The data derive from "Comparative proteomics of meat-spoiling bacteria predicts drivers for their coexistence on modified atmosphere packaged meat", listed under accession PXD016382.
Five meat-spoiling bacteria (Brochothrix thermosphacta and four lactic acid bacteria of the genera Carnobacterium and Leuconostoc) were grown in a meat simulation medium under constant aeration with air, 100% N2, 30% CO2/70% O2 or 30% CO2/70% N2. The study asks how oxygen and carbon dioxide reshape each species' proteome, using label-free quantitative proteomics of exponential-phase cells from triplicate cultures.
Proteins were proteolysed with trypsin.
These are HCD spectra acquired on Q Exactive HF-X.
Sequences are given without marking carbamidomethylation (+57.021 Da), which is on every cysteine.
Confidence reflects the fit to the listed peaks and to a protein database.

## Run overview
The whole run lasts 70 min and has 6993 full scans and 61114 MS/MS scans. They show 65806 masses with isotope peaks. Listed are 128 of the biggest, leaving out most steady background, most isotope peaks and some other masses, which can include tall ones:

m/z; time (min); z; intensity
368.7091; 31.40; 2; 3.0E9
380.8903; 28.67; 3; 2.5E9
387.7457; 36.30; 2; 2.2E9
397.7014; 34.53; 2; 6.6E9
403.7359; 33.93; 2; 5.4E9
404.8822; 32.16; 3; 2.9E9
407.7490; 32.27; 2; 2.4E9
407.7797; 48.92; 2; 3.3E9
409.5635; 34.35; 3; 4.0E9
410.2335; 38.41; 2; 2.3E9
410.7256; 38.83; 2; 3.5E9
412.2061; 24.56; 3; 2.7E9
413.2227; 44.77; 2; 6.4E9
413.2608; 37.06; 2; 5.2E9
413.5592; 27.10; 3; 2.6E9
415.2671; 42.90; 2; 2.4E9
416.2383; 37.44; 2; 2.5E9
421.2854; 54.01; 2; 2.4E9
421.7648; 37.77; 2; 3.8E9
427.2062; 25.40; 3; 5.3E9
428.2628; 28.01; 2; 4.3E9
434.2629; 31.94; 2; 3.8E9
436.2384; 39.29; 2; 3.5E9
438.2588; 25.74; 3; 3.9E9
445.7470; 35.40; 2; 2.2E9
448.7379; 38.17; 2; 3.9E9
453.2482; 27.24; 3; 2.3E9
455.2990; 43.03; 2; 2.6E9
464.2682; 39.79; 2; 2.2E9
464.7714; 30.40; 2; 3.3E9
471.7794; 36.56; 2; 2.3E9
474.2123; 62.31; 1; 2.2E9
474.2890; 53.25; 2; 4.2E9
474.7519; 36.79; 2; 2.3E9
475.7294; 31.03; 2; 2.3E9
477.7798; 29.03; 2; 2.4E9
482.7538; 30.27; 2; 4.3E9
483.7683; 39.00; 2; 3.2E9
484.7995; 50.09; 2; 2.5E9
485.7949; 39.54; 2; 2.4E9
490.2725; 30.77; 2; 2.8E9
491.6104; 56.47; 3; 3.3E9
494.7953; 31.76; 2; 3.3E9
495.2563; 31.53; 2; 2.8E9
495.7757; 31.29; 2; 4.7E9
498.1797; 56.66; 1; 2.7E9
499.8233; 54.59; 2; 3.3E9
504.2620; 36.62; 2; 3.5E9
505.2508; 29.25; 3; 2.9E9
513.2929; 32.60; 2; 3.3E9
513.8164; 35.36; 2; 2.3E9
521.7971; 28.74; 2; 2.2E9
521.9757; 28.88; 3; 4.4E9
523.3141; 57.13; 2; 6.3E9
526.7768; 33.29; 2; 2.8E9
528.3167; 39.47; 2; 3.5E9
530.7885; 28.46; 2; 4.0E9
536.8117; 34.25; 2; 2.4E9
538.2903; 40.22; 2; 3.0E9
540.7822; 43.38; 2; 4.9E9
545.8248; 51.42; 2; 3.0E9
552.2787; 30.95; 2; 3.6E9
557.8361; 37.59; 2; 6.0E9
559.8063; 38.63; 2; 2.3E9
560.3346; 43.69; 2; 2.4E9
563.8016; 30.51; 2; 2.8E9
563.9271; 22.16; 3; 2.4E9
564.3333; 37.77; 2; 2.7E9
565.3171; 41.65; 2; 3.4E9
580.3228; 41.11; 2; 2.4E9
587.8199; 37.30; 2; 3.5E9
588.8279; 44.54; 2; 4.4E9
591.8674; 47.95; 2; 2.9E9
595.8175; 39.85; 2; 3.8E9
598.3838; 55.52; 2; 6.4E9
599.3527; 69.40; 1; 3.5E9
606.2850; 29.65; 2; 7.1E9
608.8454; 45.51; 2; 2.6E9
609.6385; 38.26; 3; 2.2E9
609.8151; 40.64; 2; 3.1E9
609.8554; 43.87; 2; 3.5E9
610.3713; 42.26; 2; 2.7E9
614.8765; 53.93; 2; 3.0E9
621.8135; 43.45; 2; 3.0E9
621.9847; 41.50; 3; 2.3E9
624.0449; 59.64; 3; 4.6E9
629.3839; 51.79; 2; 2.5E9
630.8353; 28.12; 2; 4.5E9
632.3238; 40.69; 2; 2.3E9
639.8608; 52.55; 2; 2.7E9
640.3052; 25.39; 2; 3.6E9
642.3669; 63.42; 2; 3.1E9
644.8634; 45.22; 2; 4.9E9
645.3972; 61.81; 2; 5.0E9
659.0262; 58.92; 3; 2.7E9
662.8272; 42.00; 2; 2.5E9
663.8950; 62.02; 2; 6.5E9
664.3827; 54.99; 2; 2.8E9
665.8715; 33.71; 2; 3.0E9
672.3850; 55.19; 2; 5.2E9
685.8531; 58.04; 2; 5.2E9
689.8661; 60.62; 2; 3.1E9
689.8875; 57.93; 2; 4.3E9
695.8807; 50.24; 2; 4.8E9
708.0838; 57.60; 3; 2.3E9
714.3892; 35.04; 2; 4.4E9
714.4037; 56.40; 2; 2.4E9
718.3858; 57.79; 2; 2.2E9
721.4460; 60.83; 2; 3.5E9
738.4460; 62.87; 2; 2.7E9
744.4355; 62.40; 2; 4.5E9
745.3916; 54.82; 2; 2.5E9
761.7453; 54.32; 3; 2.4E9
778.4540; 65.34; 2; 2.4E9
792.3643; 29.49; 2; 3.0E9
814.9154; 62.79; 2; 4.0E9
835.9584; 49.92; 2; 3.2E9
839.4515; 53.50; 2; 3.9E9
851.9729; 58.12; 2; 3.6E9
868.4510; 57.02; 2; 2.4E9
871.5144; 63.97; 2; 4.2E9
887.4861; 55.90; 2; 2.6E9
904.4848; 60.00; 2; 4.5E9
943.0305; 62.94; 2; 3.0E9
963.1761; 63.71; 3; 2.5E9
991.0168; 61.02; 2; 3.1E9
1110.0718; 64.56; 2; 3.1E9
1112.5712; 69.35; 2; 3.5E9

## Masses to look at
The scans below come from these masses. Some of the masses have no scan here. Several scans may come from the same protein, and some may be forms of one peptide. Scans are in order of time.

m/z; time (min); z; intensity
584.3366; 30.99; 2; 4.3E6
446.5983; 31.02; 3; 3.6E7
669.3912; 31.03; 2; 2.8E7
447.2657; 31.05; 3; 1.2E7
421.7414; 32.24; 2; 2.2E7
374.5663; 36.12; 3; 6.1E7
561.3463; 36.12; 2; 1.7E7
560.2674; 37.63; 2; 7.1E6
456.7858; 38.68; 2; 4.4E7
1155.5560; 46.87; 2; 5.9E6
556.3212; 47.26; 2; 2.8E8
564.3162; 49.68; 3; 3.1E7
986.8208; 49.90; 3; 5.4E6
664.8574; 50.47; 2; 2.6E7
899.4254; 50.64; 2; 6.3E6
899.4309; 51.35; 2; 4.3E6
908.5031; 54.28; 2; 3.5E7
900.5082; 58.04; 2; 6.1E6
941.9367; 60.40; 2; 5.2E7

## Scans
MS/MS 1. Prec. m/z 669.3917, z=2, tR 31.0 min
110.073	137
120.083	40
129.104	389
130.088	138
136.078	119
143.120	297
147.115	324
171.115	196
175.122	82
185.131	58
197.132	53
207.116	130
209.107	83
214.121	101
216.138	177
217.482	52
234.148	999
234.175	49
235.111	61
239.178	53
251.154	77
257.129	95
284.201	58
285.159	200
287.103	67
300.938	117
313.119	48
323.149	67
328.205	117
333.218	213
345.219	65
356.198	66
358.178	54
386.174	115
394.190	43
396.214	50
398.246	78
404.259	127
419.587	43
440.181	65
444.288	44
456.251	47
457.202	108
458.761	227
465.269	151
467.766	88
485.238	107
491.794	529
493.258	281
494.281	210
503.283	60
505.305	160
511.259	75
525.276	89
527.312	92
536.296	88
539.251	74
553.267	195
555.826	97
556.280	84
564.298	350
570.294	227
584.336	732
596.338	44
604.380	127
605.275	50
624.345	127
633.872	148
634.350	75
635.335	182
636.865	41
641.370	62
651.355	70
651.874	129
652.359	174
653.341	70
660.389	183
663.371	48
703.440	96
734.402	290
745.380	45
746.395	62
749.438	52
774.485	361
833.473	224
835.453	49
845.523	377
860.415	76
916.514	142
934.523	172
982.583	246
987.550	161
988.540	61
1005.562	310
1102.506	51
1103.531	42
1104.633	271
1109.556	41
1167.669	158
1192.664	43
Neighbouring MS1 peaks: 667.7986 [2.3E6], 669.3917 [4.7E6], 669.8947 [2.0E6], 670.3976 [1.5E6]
Peptide matches:
* AVGGAHAAVVTAVSK (prob. 99%)
Peak annotations: {"y2": 234.148, "y13²⁺": 584.336, "y10²⁺": 491.794, "y1-H2O": 129.104, "y9": 845.523, "y8": 774.485, "b7": 564.298, "y1": 147.115, "b12": 1005.562, "a2": 143.120, "b9": 734.402, "b6": 493.258, "b13": 1104.633, "y10": 982.583, "b11-H2O²⁺": 458.761, "b10": 833.473, "y3": 333.218, "b12-H2O²⁺": 494.281, "b4": 285.159, "b2": 171.115, "precursor-H2O²⁺": 660.389, "b8": 635.335, "y2-H2O": 216.138, "b11": 934.523, "b12-H2O": 987.550, "y5": 505.305, "y13": 1167.669, "y14²⁺": 633.872, "b11-H2O": 916.514, "y1-NH3": 130.088, "imm(H)": 110.073, "y6": 604.380, "y4": 404.259, "a5": 328.205, "int VGG": 214.121, "y12²⁺": 555.826, "y7": 703.440, "y11²⁺": 527.312, "b11²⁺": 467.766, "int AH": 209.107, "int GGAH": 323.149, "b5": 356.198, "b12²⁺": 503.283, "b14²⁺": 596.338}

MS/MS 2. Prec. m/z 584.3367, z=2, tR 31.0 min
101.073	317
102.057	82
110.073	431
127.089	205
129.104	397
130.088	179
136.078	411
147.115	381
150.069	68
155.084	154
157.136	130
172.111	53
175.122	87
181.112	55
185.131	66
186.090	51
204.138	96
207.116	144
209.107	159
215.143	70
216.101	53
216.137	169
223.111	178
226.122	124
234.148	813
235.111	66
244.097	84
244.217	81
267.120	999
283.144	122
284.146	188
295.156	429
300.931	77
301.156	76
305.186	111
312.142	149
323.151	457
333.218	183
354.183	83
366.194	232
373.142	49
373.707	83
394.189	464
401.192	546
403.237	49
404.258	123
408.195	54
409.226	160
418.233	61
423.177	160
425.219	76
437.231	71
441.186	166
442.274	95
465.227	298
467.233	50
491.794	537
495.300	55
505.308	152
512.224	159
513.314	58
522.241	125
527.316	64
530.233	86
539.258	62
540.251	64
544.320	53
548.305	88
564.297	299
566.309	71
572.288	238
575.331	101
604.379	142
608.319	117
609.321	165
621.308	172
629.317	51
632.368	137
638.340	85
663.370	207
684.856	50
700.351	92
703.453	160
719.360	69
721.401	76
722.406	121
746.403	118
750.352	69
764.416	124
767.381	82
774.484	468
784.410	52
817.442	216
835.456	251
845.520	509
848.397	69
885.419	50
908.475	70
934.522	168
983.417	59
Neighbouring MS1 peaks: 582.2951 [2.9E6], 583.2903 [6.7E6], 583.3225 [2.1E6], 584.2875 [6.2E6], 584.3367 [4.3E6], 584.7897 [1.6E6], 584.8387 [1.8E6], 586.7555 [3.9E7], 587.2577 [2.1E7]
Against scan 1, this peptide measures about 170.11 Da lighter. Shared peaks include scan 1's y4, y5, y6, y7, y8, y9, y10²⁺ and y11²⁺. Shifted by that mass: scan 1's b5 to 186.090 (b3 here), b6 to 323.151 (b4 here), b7 to 394.189 (b5 here), b8 to 465.227 (b6 here), b9 to 564.297 (b7 here).
Peptide matches:
* GGAHAAVVTAVSK (prob. 99%)
Peak annotations: {"y2": 234.148, "y10²⁺": 491.794, "y9": 845.520, "y8": 774.484, "b5": 394.189, "b4": 323.151, "imm(H)": 110.073, "a4": 295.156, "y1-H2O": 129.104, "y1": 147.115, "b7": 564.297, "b6": 465.227, "b10": 835.456, "a5": 366.194, "b10-H2O": 817.442, "b8": 663.370, "y3": 333.218, "y1-NH3": 130.088, "y2-H2O": 216.137, "b11": 934.522, "y7": 703.453, "b10-H2O²⁺": 409.226, "int AH": 209.107, "y5": 505.308, "y6": 604.379, "b9": 764.416, "y4": 404.258, "b9-H2O": 746.403, "precursor-H2O²⁺": 575.331, "b9-H2O²⁺": 373.707, "a6": 437.231, "y11²⁺": 527.316, "b10²⁺": 418.233, "int AH-CO": 181.112, "b3": 186.090}

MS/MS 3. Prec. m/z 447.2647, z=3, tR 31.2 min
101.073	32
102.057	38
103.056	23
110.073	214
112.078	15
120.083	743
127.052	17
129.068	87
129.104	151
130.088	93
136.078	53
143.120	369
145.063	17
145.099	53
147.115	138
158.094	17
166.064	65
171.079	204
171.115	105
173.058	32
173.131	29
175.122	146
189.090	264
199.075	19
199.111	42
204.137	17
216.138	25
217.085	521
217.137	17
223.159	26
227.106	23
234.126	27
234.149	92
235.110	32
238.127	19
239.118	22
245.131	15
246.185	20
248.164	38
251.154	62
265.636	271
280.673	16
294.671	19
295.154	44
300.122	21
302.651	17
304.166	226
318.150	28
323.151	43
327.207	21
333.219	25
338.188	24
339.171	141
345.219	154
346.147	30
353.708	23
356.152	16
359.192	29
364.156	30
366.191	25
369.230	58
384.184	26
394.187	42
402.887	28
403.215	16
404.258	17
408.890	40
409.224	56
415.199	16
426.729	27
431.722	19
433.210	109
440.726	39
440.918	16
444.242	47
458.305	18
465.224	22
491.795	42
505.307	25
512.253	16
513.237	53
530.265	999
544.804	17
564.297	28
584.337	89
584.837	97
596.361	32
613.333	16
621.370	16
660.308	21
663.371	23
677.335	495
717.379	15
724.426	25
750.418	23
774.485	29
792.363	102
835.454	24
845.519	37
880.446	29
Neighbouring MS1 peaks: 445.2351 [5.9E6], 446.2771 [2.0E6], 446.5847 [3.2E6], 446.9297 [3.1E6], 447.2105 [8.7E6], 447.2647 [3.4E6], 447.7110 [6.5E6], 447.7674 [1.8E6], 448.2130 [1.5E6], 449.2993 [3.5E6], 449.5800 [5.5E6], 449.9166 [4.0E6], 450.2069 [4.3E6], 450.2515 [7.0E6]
Peptide matches:
* AVGGAHAAVVTAVSK at M+2 (prob. 95%)
Peak annotations: {"a2": 143.120, "imm(H)": 110.073, "y1-H2O": 129.104, "y1": 147.115, "b2": 171.115, "y13²⁺ isotope": 584.837, "y1-NH3": 130.088, "y2": 234.149, "y13²⁺": 584.337, "y10²⁺": 491.795, "y9": 845.519, "y8": 774.485, "b7": 564.297, "y5": 505.307, "y2-H2O": 216.138, "y3": 333.219, "b5-H2O": 338.188, "b6-H2O²⁺": 238.127, "y4": 404.258, "precursor-NH3³⁺": 440.918}

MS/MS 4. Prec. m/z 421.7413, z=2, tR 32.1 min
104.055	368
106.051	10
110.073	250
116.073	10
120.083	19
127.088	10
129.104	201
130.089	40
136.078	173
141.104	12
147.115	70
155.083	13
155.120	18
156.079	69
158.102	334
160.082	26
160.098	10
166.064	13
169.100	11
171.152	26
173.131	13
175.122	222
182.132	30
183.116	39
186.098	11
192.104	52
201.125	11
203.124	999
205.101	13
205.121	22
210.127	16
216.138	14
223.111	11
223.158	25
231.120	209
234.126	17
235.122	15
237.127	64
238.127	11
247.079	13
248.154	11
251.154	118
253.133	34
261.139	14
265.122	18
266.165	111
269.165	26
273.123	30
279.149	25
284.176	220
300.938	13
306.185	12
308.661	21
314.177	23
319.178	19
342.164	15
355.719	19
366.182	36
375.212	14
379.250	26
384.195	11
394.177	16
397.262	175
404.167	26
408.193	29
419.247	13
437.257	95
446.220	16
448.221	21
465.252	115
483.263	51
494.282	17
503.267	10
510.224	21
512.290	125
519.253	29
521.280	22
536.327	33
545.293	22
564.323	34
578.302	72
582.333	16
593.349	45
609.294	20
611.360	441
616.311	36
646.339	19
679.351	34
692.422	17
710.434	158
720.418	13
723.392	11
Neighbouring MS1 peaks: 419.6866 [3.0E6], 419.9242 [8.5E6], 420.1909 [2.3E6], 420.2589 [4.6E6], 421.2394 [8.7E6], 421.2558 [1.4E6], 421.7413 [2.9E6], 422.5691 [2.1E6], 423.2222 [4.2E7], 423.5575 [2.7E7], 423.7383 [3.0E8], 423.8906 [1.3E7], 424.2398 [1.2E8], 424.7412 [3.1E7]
Peptide matches:
* MVVDLHK at M+1 (prob. 99%)
Peak annotations: {"a2": 203.124, "y5": 611.360, "imm(M)": 104.055, "imm(H)": 110.073, "y2": 284.176, "b2": 231.120, "y1-H2O": 129.104, "y3": 397.262, "y6": 710.434, "y4": 512.290, "int LH": 251.154, "int VDLH": 465.252, "y2-H2O": 266.165, "y1": 147.115, "y5-H2O": 593.349, "y1-NH3": 130.089, "int DLH": 366.182, "y3-H2O": 379.250, "int LH-CO": 223.158, "int VVD": 314.177, "y6²⁺": 355.719, "y4-H2O": 494.282, "y6-H2O": 692.422, "y5²⁺": 306.185}

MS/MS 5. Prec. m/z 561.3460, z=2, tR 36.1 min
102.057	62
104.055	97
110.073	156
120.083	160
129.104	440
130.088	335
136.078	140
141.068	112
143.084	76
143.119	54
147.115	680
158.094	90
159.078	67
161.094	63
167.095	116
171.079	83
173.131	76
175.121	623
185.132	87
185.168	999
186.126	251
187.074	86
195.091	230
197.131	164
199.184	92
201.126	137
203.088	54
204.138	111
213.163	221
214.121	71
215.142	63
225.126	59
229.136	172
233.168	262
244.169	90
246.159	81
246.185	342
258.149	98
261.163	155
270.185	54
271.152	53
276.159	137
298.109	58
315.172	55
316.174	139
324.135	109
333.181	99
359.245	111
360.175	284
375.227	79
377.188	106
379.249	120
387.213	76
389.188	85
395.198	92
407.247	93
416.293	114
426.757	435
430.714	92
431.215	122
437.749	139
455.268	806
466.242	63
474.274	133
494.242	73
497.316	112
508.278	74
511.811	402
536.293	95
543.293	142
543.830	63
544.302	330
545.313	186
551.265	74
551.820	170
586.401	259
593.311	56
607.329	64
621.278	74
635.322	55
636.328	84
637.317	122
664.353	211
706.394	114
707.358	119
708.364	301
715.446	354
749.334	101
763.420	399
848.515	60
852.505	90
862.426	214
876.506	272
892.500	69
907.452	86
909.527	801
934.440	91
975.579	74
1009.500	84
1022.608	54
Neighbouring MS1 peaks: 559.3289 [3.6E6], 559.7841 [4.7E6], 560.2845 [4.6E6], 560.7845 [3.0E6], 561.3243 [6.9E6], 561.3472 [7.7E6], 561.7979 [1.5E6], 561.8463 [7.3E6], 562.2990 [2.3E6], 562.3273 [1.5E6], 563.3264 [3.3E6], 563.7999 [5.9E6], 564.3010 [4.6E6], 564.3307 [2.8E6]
Peptide matches:
* VIGHEGIGIVK (prob. 99%)
Peak annotations: {"a2": 185.168, "y9²⁺": 455.268, "y9": 909.527, "y1": 147.115, "y1-H2O": 129.104, "y8²⁺": 426.757, "y10²⁺": 511.811, "b8": 763.420, "y7": 715.446, "y2": 246.185, "y1-NH3": 130.088, "b9": 876.506, "y6": 586.401, "int GH": 195.091, "b2": 213.163, "imm(H)": 110.073, "a4": 379.249, "int GH-CO": 167.095, "y4": 416.293, "b7": 706.394, "int GHE": 324.135, "b5": 536.293, "b4": 407.247, "y8": 852.505, "int EG": 187.074, "b10": 975.579, "y9-NH3": 892.500, "int EG-CO": 159.078, "imm(E)": 102.057, "a9": 848.515, "b6": 593.311, "b3": 270.185, "y10": 1022.608}

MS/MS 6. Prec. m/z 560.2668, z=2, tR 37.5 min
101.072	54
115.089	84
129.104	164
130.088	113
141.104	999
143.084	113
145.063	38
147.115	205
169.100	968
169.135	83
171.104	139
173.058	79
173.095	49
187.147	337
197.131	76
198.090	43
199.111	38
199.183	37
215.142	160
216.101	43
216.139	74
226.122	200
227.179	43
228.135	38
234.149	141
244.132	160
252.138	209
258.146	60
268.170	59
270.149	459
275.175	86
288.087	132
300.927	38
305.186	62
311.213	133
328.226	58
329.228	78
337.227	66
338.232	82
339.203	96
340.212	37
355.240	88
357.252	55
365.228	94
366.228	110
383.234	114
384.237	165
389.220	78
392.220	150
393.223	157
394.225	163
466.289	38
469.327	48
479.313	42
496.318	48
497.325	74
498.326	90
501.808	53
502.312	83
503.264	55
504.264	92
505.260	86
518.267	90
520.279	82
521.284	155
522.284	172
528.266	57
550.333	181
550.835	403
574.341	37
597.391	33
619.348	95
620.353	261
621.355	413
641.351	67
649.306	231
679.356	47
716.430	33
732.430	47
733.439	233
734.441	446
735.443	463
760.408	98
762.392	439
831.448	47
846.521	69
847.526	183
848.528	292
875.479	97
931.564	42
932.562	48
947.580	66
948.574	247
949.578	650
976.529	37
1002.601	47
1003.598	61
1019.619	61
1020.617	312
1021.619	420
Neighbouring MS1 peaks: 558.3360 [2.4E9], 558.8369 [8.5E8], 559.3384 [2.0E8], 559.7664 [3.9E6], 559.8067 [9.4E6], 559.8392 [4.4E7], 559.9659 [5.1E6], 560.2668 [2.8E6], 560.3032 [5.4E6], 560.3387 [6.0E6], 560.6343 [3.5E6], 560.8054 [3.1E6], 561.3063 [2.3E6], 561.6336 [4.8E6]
Peptide matches:
* DGDAGEWIQK at M+1 (prob. 80%)
* anything else (prob. 20%)
Peak annotations: {"y1": 147.115, "y1-H2O": 129.104, "b3": 288.087, "y1-NH3": 130.088, "y6": 760.408, "y2": 275.175, "b2": 173.058, "y2-NH3": 258.146, "imm(Q)": 101.072, "y7": 831.448, "a2": 145.063, "y4": 574.341}

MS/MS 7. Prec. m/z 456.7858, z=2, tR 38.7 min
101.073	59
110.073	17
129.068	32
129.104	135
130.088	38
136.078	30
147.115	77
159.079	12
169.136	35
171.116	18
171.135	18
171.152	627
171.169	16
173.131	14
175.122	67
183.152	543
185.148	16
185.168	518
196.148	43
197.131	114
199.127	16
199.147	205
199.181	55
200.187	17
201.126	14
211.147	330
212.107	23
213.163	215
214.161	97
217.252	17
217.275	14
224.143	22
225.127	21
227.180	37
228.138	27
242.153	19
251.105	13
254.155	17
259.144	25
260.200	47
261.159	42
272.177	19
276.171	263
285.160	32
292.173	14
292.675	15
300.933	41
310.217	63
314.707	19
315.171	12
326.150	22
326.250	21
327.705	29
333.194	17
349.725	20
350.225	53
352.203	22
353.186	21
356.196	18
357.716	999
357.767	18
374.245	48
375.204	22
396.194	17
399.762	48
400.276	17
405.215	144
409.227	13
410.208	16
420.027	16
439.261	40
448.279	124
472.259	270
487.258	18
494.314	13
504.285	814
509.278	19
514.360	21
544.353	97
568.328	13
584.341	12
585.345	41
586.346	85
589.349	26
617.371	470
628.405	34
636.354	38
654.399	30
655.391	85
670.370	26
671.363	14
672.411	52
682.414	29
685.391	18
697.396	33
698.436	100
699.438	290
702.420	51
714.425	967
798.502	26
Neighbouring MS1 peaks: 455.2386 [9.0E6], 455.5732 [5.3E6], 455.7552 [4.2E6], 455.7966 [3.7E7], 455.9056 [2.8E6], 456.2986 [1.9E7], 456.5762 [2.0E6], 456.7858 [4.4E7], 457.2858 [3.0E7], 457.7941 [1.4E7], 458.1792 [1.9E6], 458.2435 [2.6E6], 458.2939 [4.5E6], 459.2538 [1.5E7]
Peptide matches:
* VVPLVETR (prob. 99%)
Peak annotations: {"y6²⁺": 357.716, "y6": 714.425, "y4": 504.285, "a2": 171.152, "int PL-CO": 183.152, "y5": 617.371, "int PL": 211.147, "y2": 276.171, "b2": 199.147, "y3": 405.215, "int VP": 197.131, "y1": 175.122, "int VPL": 310.217, "int PLVE": 439.261, "int VP-CO": 169.136, "y6-NH3": 697.396, "y2-NH3": 259.144, "y4-NH3": 487.258}
Probably co-isolated: VIILPNNK (2+, m/z 455.80): y1 147.115, b2 213.163, y2 261.159, b3 326.250, y3 375.204, y4 472.259, y5 585.345

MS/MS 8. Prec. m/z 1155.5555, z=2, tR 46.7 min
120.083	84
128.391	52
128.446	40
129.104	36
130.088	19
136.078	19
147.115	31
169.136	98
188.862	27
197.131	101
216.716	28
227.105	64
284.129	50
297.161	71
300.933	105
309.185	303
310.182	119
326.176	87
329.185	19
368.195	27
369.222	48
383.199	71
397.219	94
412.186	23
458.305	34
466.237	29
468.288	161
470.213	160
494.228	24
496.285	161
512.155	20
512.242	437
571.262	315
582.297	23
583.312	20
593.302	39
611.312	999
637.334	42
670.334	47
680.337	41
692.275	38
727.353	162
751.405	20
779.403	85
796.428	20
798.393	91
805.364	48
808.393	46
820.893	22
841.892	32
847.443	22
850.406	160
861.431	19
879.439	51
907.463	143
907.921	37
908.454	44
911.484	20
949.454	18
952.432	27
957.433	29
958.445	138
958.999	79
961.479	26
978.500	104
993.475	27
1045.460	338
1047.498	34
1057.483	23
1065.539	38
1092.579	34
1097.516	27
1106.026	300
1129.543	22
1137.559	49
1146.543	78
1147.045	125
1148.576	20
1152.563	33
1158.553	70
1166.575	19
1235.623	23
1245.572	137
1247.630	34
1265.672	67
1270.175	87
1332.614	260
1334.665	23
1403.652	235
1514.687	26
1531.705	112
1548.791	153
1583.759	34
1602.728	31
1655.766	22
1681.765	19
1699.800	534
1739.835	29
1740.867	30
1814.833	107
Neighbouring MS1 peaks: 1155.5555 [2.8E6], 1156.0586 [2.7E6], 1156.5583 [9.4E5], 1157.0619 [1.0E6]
Peptide matches:
* VPEGLDPAQASSISCAGVTCYK (prob. 99%)
Peak annotations: {"b6": 611.312, "y16": 1699.800, "int PEGLD": 512.242, "y9": 1045.460, "y4": 571.262, "y21²⁺": 1106.026, "y12": 1332.614, "y13": 1403.652, "y6": 727.353, "a5": 468.288, "b5": 496.285, "y3": 470.213, "y16²⁺": 850.406, "b9": 907.463, "y11": 1245.572, "precursor-NH3²⁺": 1147.045, "y2": 310.182, "y14": 1531.705, "y17": 1814.833, "b10": 978.500, "b2": 197.131, "a2": 169.136, "y7": 798.393, "b3": 326.176, "b8": 779.403, "precursor-H2O²⁺": 1146.543, "b4": 383.199, "int PAQ": 297.161, "y10": 1158.553, "b13": 1265.672, "int PE": 227.105, "int PEG": 284.129, "y5": 670.334, "b6-H2O": 593.302, "b11": 1065.539, "y17²⁺": 907.921, "y1-H2O": 129.104, "b16": 1583.759, "b13-H2O": 1247.630, "b12": 1152.563, "y16-NH3²⁺": 841.892, "y1": 147.115, "y15": 1602.728, "b18": 1739.835, "y21-NH3²⁺": 1097.516, "y14-NH3": 1514.687, "b10-NH3": 961.479, "y20²⁺": 1057.483, "int DPAQ": 412.186, "b14-H2O": 1334.665, "a8": 751.405, "int AGVT": 329.185, "y1-NH3": 130.088, "imm(Y)": 136.078}

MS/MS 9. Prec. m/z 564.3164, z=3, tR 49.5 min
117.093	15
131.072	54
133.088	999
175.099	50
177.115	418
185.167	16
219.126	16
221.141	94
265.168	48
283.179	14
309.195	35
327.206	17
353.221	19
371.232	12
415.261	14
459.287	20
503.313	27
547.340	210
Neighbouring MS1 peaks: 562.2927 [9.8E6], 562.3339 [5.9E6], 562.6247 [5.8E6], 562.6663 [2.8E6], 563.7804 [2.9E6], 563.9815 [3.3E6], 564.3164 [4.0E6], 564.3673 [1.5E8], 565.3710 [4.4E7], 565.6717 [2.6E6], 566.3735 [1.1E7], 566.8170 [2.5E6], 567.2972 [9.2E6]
Peptide matches: not identified

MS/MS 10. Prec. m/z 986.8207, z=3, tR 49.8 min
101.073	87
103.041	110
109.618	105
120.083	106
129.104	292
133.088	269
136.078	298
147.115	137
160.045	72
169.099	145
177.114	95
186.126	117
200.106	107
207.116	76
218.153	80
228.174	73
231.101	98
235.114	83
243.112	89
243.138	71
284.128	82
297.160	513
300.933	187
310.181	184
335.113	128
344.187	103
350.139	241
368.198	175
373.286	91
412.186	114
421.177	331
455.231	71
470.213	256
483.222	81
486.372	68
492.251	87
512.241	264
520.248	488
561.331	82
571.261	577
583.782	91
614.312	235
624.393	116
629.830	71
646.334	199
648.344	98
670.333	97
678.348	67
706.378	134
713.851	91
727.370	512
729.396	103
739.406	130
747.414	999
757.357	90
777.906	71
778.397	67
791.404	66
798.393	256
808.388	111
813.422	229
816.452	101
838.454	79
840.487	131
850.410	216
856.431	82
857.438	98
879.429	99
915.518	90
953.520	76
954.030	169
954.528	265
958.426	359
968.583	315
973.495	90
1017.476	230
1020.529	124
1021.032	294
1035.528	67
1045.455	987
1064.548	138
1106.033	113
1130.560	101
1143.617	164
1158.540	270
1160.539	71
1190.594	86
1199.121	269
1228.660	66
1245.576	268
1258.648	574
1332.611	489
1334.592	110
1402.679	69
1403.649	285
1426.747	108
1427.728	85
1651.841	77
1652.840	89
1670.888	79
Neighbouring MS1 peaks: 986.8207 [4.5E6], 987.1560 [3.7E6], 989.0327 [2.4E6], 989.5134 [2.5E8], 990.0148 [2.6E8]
Peptide matches:
* ADYAVKVPEGLDPAQASSISCAGVTCYK at M+1 (prob. 99%)
Peak annotations: {"b7": 747.414, "y9": 1045.455, "y4": 571.261, "b12": 1258.648, "int PAQ": 297.160, "y12": 1332.611, "b5": 520.248, "y8": 958.426, "b4": 421.177, "imm(Y)": 136.078, "y1-H2O": 129.104, "y13": 1403.649, "y10": 1158.540, "y11": 1245.576, "int PEGLD": 512.241, "y3": 470.213, "y7": 798.393, "b3": 350.139, "b16²⁺": 813.422, "y16²⁺": 850.410, "y2": 310.181, "int PAQA": 368.198, "b11": 1143.617, "int PA": 169.099, "y1": 147.115, "int DPAQ": 412.186, "b14": 1426.747, "int AQ": 200.106, "b7-H2O": 729.396, "b6": 648.344, "y5": 670.333, "y14-H2O²⁺": 757.357, "imm(Q)": 101.073, "a5": 492.251, "int PEG": 284.128, "int VK": 228.174, "int PAQAS": 455.231, "b12²⁺": 629.830, "b15²⁺": 777.906}

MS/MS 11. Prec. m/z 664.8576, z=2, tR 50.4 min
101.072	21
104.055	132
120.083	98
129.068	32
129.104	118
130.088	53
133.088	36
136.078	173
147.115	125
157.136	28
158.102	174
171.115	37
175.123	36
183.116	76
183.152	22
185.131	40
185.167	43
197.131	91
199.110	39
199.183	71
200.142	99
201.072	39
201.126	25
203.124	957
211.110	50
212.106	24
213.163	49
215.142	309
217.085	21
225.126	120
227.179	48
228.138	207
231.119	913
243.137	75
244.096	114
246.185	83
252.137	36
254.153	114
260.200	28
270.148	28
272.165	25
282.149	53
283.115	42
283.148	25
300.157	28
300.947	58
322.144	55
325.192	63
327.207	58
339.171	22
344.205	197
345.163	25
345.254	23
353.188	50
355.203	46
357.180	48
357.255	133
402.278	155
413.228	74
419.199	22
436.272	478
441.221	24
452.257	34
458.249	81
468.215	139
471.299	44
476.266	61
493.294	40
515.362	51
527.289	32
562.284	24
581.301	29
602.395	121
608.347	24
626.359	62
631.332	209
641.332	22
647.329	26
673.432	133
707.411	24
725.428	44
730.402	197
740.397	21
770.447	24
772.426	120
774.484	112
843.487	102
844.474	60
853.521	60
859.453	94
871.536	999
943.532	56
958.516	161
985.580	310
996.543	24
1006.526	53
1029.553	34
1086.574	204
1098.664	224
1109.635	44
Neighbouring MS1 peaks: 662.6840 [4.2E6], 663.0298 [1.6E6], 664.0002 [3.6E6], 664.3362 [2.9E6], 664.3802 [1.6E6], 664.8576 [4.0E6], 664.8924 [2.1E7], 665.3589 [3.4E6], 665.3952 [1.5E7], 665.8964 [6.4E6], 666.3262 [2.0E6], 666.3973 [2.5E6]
Peptide matches:
* ELGADLVCNPLK (prob. 99%)
Peak annotations: {"a2": 215.142, "y5": 631.332, "y10": 1086.574, "y6": 730.402, "y8": 958.516, "b5-H2O": 468.215, "y3": 357.255, "y1": 147.115, "b2-H2O": 225.126, "y1-H2O": 129.104, "int GAD": 244.096, "y7": 843.487, "b2": 243.137, "int NPL": 325.192, "b3-H2O": 282.149, "y1-NH3": 130.088, "b4-H2O": 353.188, "int LGAD": 357.180, "y4": 471.299, "y9": 1029.553, "b6-H2O": 581.301, "y2": 260.200, "b3": 300.157, "a3": 272.165}
Probably co-isolated: MVLNPTASIGVVK (2+, m/z 664.89): b2 231.119, y2 246.185, b3 344.205, y3 345.254, y4 402.278, b4 458.249, y5 515.362, y6 602.395, y7 673.432, y8 774.484, y9 871.536, y10 985.580, y11 1098.664

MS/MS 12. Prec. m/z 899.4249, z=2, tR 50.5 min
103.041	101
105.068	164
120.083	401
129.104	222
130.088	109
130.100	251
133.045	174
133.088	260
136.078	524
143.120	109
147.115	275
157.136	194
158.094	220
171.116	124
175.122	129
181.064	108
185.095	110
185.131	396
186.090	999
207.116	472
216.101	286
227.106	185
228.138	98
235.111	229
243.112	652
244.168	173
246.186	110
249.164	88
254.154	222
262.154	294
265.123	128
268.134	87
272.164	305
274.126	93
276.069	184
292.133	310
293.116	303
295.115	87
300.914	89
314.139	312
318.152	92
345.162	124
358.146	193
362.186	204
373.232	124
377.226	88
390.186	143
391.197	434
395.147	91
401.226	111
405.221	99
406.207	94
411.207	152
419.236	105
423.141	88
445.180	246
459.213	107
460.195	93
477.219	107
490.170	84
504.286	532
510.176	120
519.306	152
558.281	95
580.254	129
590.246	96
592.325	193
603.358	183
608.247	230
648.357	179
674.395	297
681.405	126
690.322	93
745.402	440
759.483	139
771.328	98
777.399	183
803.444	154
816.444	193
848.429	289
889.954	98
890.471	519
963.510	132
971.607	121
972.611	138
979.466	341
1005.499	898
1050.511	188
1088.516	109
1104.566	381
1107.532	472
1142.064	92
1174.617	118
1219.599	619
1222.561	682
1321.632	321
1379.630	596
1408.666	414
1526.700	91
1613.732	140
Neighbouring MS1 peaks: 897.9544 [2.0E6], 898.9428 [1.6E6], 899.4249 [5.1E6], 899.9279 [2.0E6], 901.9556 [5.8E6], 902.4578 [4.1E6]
Peptide matches:
* NAGFSVDGAMAEECIVK (prob. 99%)
Peak annotations: {"b2": 186.090, "y11": 1222.561, "b3": 243.112, "y10": 1107.532, "y13": 1408.666, "imm(F)": 120.083, "y8": 979.466, "y12": 1321.632, "int GFS": 292.133, "y7": 848.429, "y1": 147.115, "y1-H2O": 129.104, "a2": 158.094, "a4": 362.186, "y9": 1050.511, "y6": 777.399, "imm(C(cam))": 133.045, "y4": 519.306, "b4": 390.186, "y2": 246.186, "y1-NH3": 130.088, "b5": 477.219, "b6-H2O": 558.281, "int AMA": 274.126, "int AEEC": 490.170}

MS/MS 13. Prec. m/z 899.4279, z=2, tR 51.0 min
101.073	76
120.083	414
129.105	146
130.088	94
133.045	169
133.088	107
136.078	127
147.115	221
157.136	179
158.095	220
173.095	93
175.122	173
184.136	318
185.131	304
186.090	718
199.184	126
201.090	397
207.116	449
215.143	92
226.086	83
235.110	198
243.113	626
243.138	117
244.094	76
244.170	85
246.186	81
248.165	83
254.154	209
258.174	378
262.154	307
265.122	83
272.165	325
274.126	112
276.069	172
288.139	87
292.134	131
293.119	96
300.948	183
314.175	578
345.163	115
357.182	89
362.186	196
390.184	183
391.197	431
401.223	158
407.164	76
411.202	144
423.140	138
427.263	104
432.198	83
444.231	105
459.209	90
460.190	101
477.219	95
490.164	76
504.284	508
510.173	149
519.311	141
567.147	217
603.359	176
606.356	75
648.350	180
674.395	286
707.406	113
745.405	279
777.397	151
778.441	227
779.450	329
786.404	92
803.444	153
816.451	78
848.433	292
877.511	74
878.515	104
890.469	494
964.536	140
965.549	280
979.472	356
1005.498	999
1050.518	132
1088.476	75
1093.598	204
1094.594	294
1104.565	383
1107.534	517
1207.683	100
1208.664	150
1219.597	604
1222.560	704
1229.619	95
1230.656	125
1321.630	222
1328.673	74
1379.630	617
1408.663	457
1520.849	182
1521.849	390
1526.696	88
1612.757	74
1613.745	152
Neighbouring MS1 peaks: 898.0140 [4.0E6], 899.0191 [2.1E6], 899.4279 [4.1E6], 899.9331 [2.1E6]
The same precursor as scan 12 and at about the same time. Shared peaks include that scan's y6, y7, y8, y9, y10, y11, y12 and y13.
Peptide matches:
* NAGFSVDGAMAEECIVK (prob. 99%)
Peak annotations: {"b2": 186.090, "y11": 1222.560, "b3": 243.113, "y10": 1107.534, "y13": 1408.663, "imm(F)": 120.083, "y8": 979.472, "y7": 848.433, "y12": 1321.630, "y1": 147.115, "a2": 158.095, "a4": 362.186, "b4": 390.184, "y5": 648.350, "imm(C(cam))": 133.045, "y6": 777.397, "y1-H2O": 129.105, "y9": 1050.518, "int GFS": 292.134, "int AMA": 274.126, "b5-NH3": 460.190, "b5": 477.219, "y1-NH3": 130.088, "b5-H2O": 459.209, "b3-NH3": 226.086, "y2": 246.186, "int DGA": 244.094, "int AEEC": 490.164, "y15": 1612.757}

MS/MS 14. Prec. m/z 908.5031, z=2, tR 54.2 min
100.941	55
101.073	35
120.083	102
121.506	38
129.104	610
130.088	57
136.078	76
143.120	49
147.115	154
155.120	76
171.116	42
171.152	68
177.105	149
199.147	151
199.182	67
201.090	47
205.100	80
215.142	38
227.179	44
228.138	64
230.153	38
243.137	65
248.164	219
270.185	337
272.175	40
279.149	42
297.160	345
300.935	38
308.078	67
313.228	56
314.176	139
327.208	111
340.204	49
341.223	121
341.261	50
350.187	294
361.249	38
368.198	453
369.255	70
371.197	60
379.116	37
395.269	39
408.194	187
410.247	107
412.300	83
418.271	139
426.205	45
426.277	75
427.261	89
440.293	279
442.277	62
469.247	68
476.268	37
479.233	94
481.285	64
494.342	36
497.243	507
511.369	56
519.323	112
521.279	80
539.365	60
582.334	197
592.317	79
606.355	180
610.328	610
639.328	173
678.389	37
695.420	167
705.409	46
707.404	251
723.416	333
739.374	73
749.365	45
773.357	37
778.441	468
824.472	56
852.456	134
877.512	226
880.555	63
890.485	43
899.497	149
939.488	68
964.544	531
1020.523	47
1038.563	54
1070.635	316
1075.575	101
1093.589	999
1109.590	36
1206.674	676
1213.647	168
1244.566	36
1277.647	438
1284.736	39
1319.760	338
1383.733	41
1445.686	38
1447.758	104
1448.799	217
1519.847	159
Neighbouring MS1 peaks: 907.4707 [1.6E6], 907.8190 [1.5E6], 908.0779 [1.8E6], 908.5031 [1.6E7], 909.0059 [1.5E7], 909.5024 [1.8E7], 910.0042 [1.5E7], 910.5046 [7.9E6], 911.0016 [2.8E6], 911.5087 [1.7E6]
Peptide matches:
* VVAVGLPSETM[Oxidation]DLEIVK (prob. 90%)
Peak annotations: {"y1-H2O": 129.104, "y11": 1277.647, "b3": 270.185, "y11²⁺": 639.328, "y11-CH4SO": 1213.647, "y1": 147.115, "b2": 199.147, "precursor-H2O²⁺": 899.497, "y13": 1447.758, "b5": 426.277, "b4": 369.255, "a2": 171.152, "b6": 539.365, "y1-NH3": 130.088, "a6": 511.369, "y3-H2O": 341.261}

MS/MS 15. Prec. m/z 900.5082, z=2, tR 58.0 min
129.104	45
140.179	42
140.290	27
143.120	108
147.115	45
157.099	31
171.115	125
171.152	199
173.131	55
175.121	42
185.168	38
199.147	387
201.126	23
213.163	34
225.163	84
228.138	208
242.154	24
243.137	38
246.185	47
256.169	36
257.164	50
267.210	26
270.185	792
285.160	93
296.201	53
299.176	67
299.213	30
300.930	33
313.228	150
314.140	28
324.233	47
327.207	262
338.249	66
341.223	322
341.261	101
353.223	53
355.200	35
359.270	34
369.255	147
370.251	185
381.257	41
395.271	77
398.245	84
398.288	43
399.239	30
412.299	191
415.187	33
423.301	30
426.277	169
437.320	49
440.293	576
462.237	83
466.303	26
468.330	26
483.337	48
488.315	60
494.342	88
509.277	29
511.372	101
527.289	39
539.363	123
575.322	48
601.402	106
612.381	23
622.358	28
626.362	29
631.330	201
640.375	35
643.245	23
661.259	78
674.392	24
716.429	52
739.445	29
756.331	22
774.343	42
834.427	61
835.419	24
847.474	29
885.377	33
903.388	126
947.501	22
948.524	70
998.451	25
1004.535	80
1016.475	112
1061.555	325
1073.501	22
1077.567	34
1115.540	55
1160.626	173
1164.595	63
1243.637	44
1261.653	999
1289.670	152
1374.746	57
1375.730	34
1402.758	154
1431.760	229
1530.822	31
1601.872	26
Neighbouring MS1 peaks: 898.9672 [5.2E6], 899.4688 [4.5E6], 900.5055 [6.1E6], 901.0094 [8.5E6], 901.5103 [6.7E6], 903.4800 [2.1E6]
Against scan 14, this peptide measures about 15.99 Da lighter. Recurring here: that scan's b2, b3, b4, b5, b6 and y1. Shifted by that mass, divided by the ion's charge: scan 14's y11 to 1261.653, y11²⁺ to 631.330, y13 to 1431.760.
Peptide matches:
* VVAVGLPSETMDLEIVK (prob. 99%)
Peak annotations: {"y11": 1261.653, "b3": 270.185, "b2": 199.147, "int AVGL": 341.223, "int VAVG": 327.207, "y13": 1431.760, "int AVG": 228.138, "y11²⁺": 631.330, "a2": 171.152, "b5": 426.277, "b4": 369.255, "b6": 539.363, "y5": 601.402, "y3-H2O": 341.261, "int PSETMD": 661.259, "y8": 948.524, "y10": 1164.595, "y4": 488.315, "y12": 1374.746, "y6": 716.429, "y2": 246.185, "y1-H2O": 129.104, "y1": 147.115, "y11-H2O": 1243.637, "int GLPS": 355.200, "y3": 359.270, "y9": 1077.567, "int PSET": 415.187, "y14": 1530.822, "y7": 847.474, "int PSE": 314.140, "y15": 1601.872}
Probably co-isolated: LGAGVLEVGGLCVIGTER (2+, m/z 900.50): b2 171.115, y1 175.121, b3 242.154, b4 299.176, b5 398.245, y4 462.237, y5 575.322, b7 640.375, y6 674.392, b8 739.445, y7 834.427, y9 1004.535, y10 1061.555, y11 1160.626, y12 1289.670, y13 1402.758

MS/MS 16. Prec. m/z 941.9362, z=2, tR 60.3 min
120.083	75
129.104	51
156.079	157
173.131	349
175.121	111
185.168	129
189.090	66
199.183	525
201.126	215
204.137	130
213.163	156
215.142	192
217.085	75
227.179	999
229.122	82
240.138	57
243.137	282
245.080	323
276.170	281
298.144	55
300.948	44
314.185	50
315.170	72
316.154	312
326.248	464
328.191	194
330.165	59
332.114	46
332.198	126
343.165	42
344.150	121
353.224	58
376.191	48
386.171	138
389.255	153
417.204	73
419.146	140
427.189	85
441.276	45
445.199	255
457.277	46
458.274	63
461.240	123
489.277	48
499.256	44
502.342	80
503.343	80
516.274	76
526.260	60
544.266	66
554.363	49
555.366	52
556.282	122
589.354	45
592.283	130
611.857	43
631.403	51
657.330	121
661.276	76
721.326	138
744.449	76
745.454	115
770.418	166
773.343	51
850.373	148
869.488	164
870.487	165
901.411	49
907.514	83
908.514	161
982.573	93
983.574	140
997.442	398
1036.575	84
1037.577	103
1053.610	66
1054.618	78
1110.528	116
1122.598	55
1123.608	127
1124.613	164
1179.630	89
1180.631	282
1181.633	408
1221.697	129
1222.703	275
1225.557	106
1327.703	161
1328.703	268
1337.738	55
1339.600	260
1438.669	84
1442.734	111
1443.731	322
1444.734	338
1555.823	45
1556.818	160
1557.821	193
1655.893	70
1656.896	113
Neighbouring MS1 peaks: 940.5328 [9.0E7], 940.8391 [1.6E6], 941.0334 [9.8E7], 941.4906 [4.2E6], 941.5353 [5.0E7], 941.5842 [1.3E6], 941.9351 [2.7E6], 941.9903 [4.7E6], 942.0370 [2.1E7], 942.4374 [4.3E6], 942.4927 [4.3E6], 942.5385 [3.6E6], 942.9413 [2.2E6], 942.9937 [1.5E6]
Peptide matches:
* SLDEVNDIFEEMEQGK (prob. 99%)
Peak annotations: {"y8": 997.442, "a2": 173.131, "b3": 316.154, "y11": 1339.600, "b4": 445.199, "b2": 201.126, "y7": 850.373, "y6": 721.326, "y2": 204.137, "y5": 592.283, "y3": 332.198, "y4": 461.240, "int DEV": 344.150, "y9": 1110.528, "y10": 1225.557, "b4-H2O": 427.189, "y12": 1438.669, "a5": 516.274, "imm(F)": 120.083, "a4": 417.204, "y3-NH3": 315.170, "b5": 544.266, "b5-H2O": 526.260, "b3-H2O": 298.144, "y1-H2O": 129.104, "b7": 773.343, "y3-H2O": 314.185, "int DIF": 376.191, "int EVN": 343.165}

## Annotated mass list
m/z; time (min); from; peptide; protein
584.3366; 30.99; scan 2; GGAHAAVVTAVSK; adhP
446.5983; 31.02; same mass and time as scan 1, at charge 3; AVGGAHAAVVTAVSK; adhP
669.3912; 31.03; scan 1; AVGGAHAAVVTAVSK; adhP
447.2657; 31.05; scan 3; AVGGAHAAVVTAVSK at M+2; adhP
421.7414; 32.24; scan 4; MVVDLHK at M+1; adhP
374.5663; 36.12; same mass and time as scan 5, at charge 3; VIGHEGIGIVK; adhP
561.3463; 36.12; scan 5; VIGHEGIGIVK; adhP
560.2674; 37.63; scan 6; DGDAGEWIQK at M+1 (uncertain); adhP, if the peptide is right
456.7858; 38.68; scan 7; VVPLVETR; adhP
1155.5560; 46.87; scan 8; VPEGLDPAQASSISCAGVTCYK; adhP
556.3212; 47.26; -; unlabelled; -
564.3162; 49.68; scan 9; unlabelled; -
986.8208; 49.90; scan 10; ADYAVKVPEGLDPAQASSISCAGVTCYK at M+1; adhP
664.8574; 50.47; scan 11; ELGADLVCNPLK; adhP
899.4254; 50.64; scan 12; NAGFSVDGAMAEECIVK; adhP
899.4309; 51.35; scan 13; NAGFSVDGAMAEECIVK; adhP
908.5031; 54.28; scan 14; VVAVGLPSETM[Oxidation]DLEIVK; adhP
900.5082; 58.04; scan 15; VVAVGLPSETMDLEIVK; adhP
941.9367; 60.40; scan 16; SLDEVNDIFEEMEQGK; adhP

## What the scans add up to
- Scans 1, 2, 3, 4, 5, 7, 8, 10, 11, 12, 13, 14, 15 and 16: 11 peptides of Alcohol dehydrogenase (adhP, A0A2R7ZZ46). These scans cover residues 57-67, 110-154, 206-217, 228-242, 258-274, 305-328 and 333-339 of its 343 residues. Scan 6 may belong here too.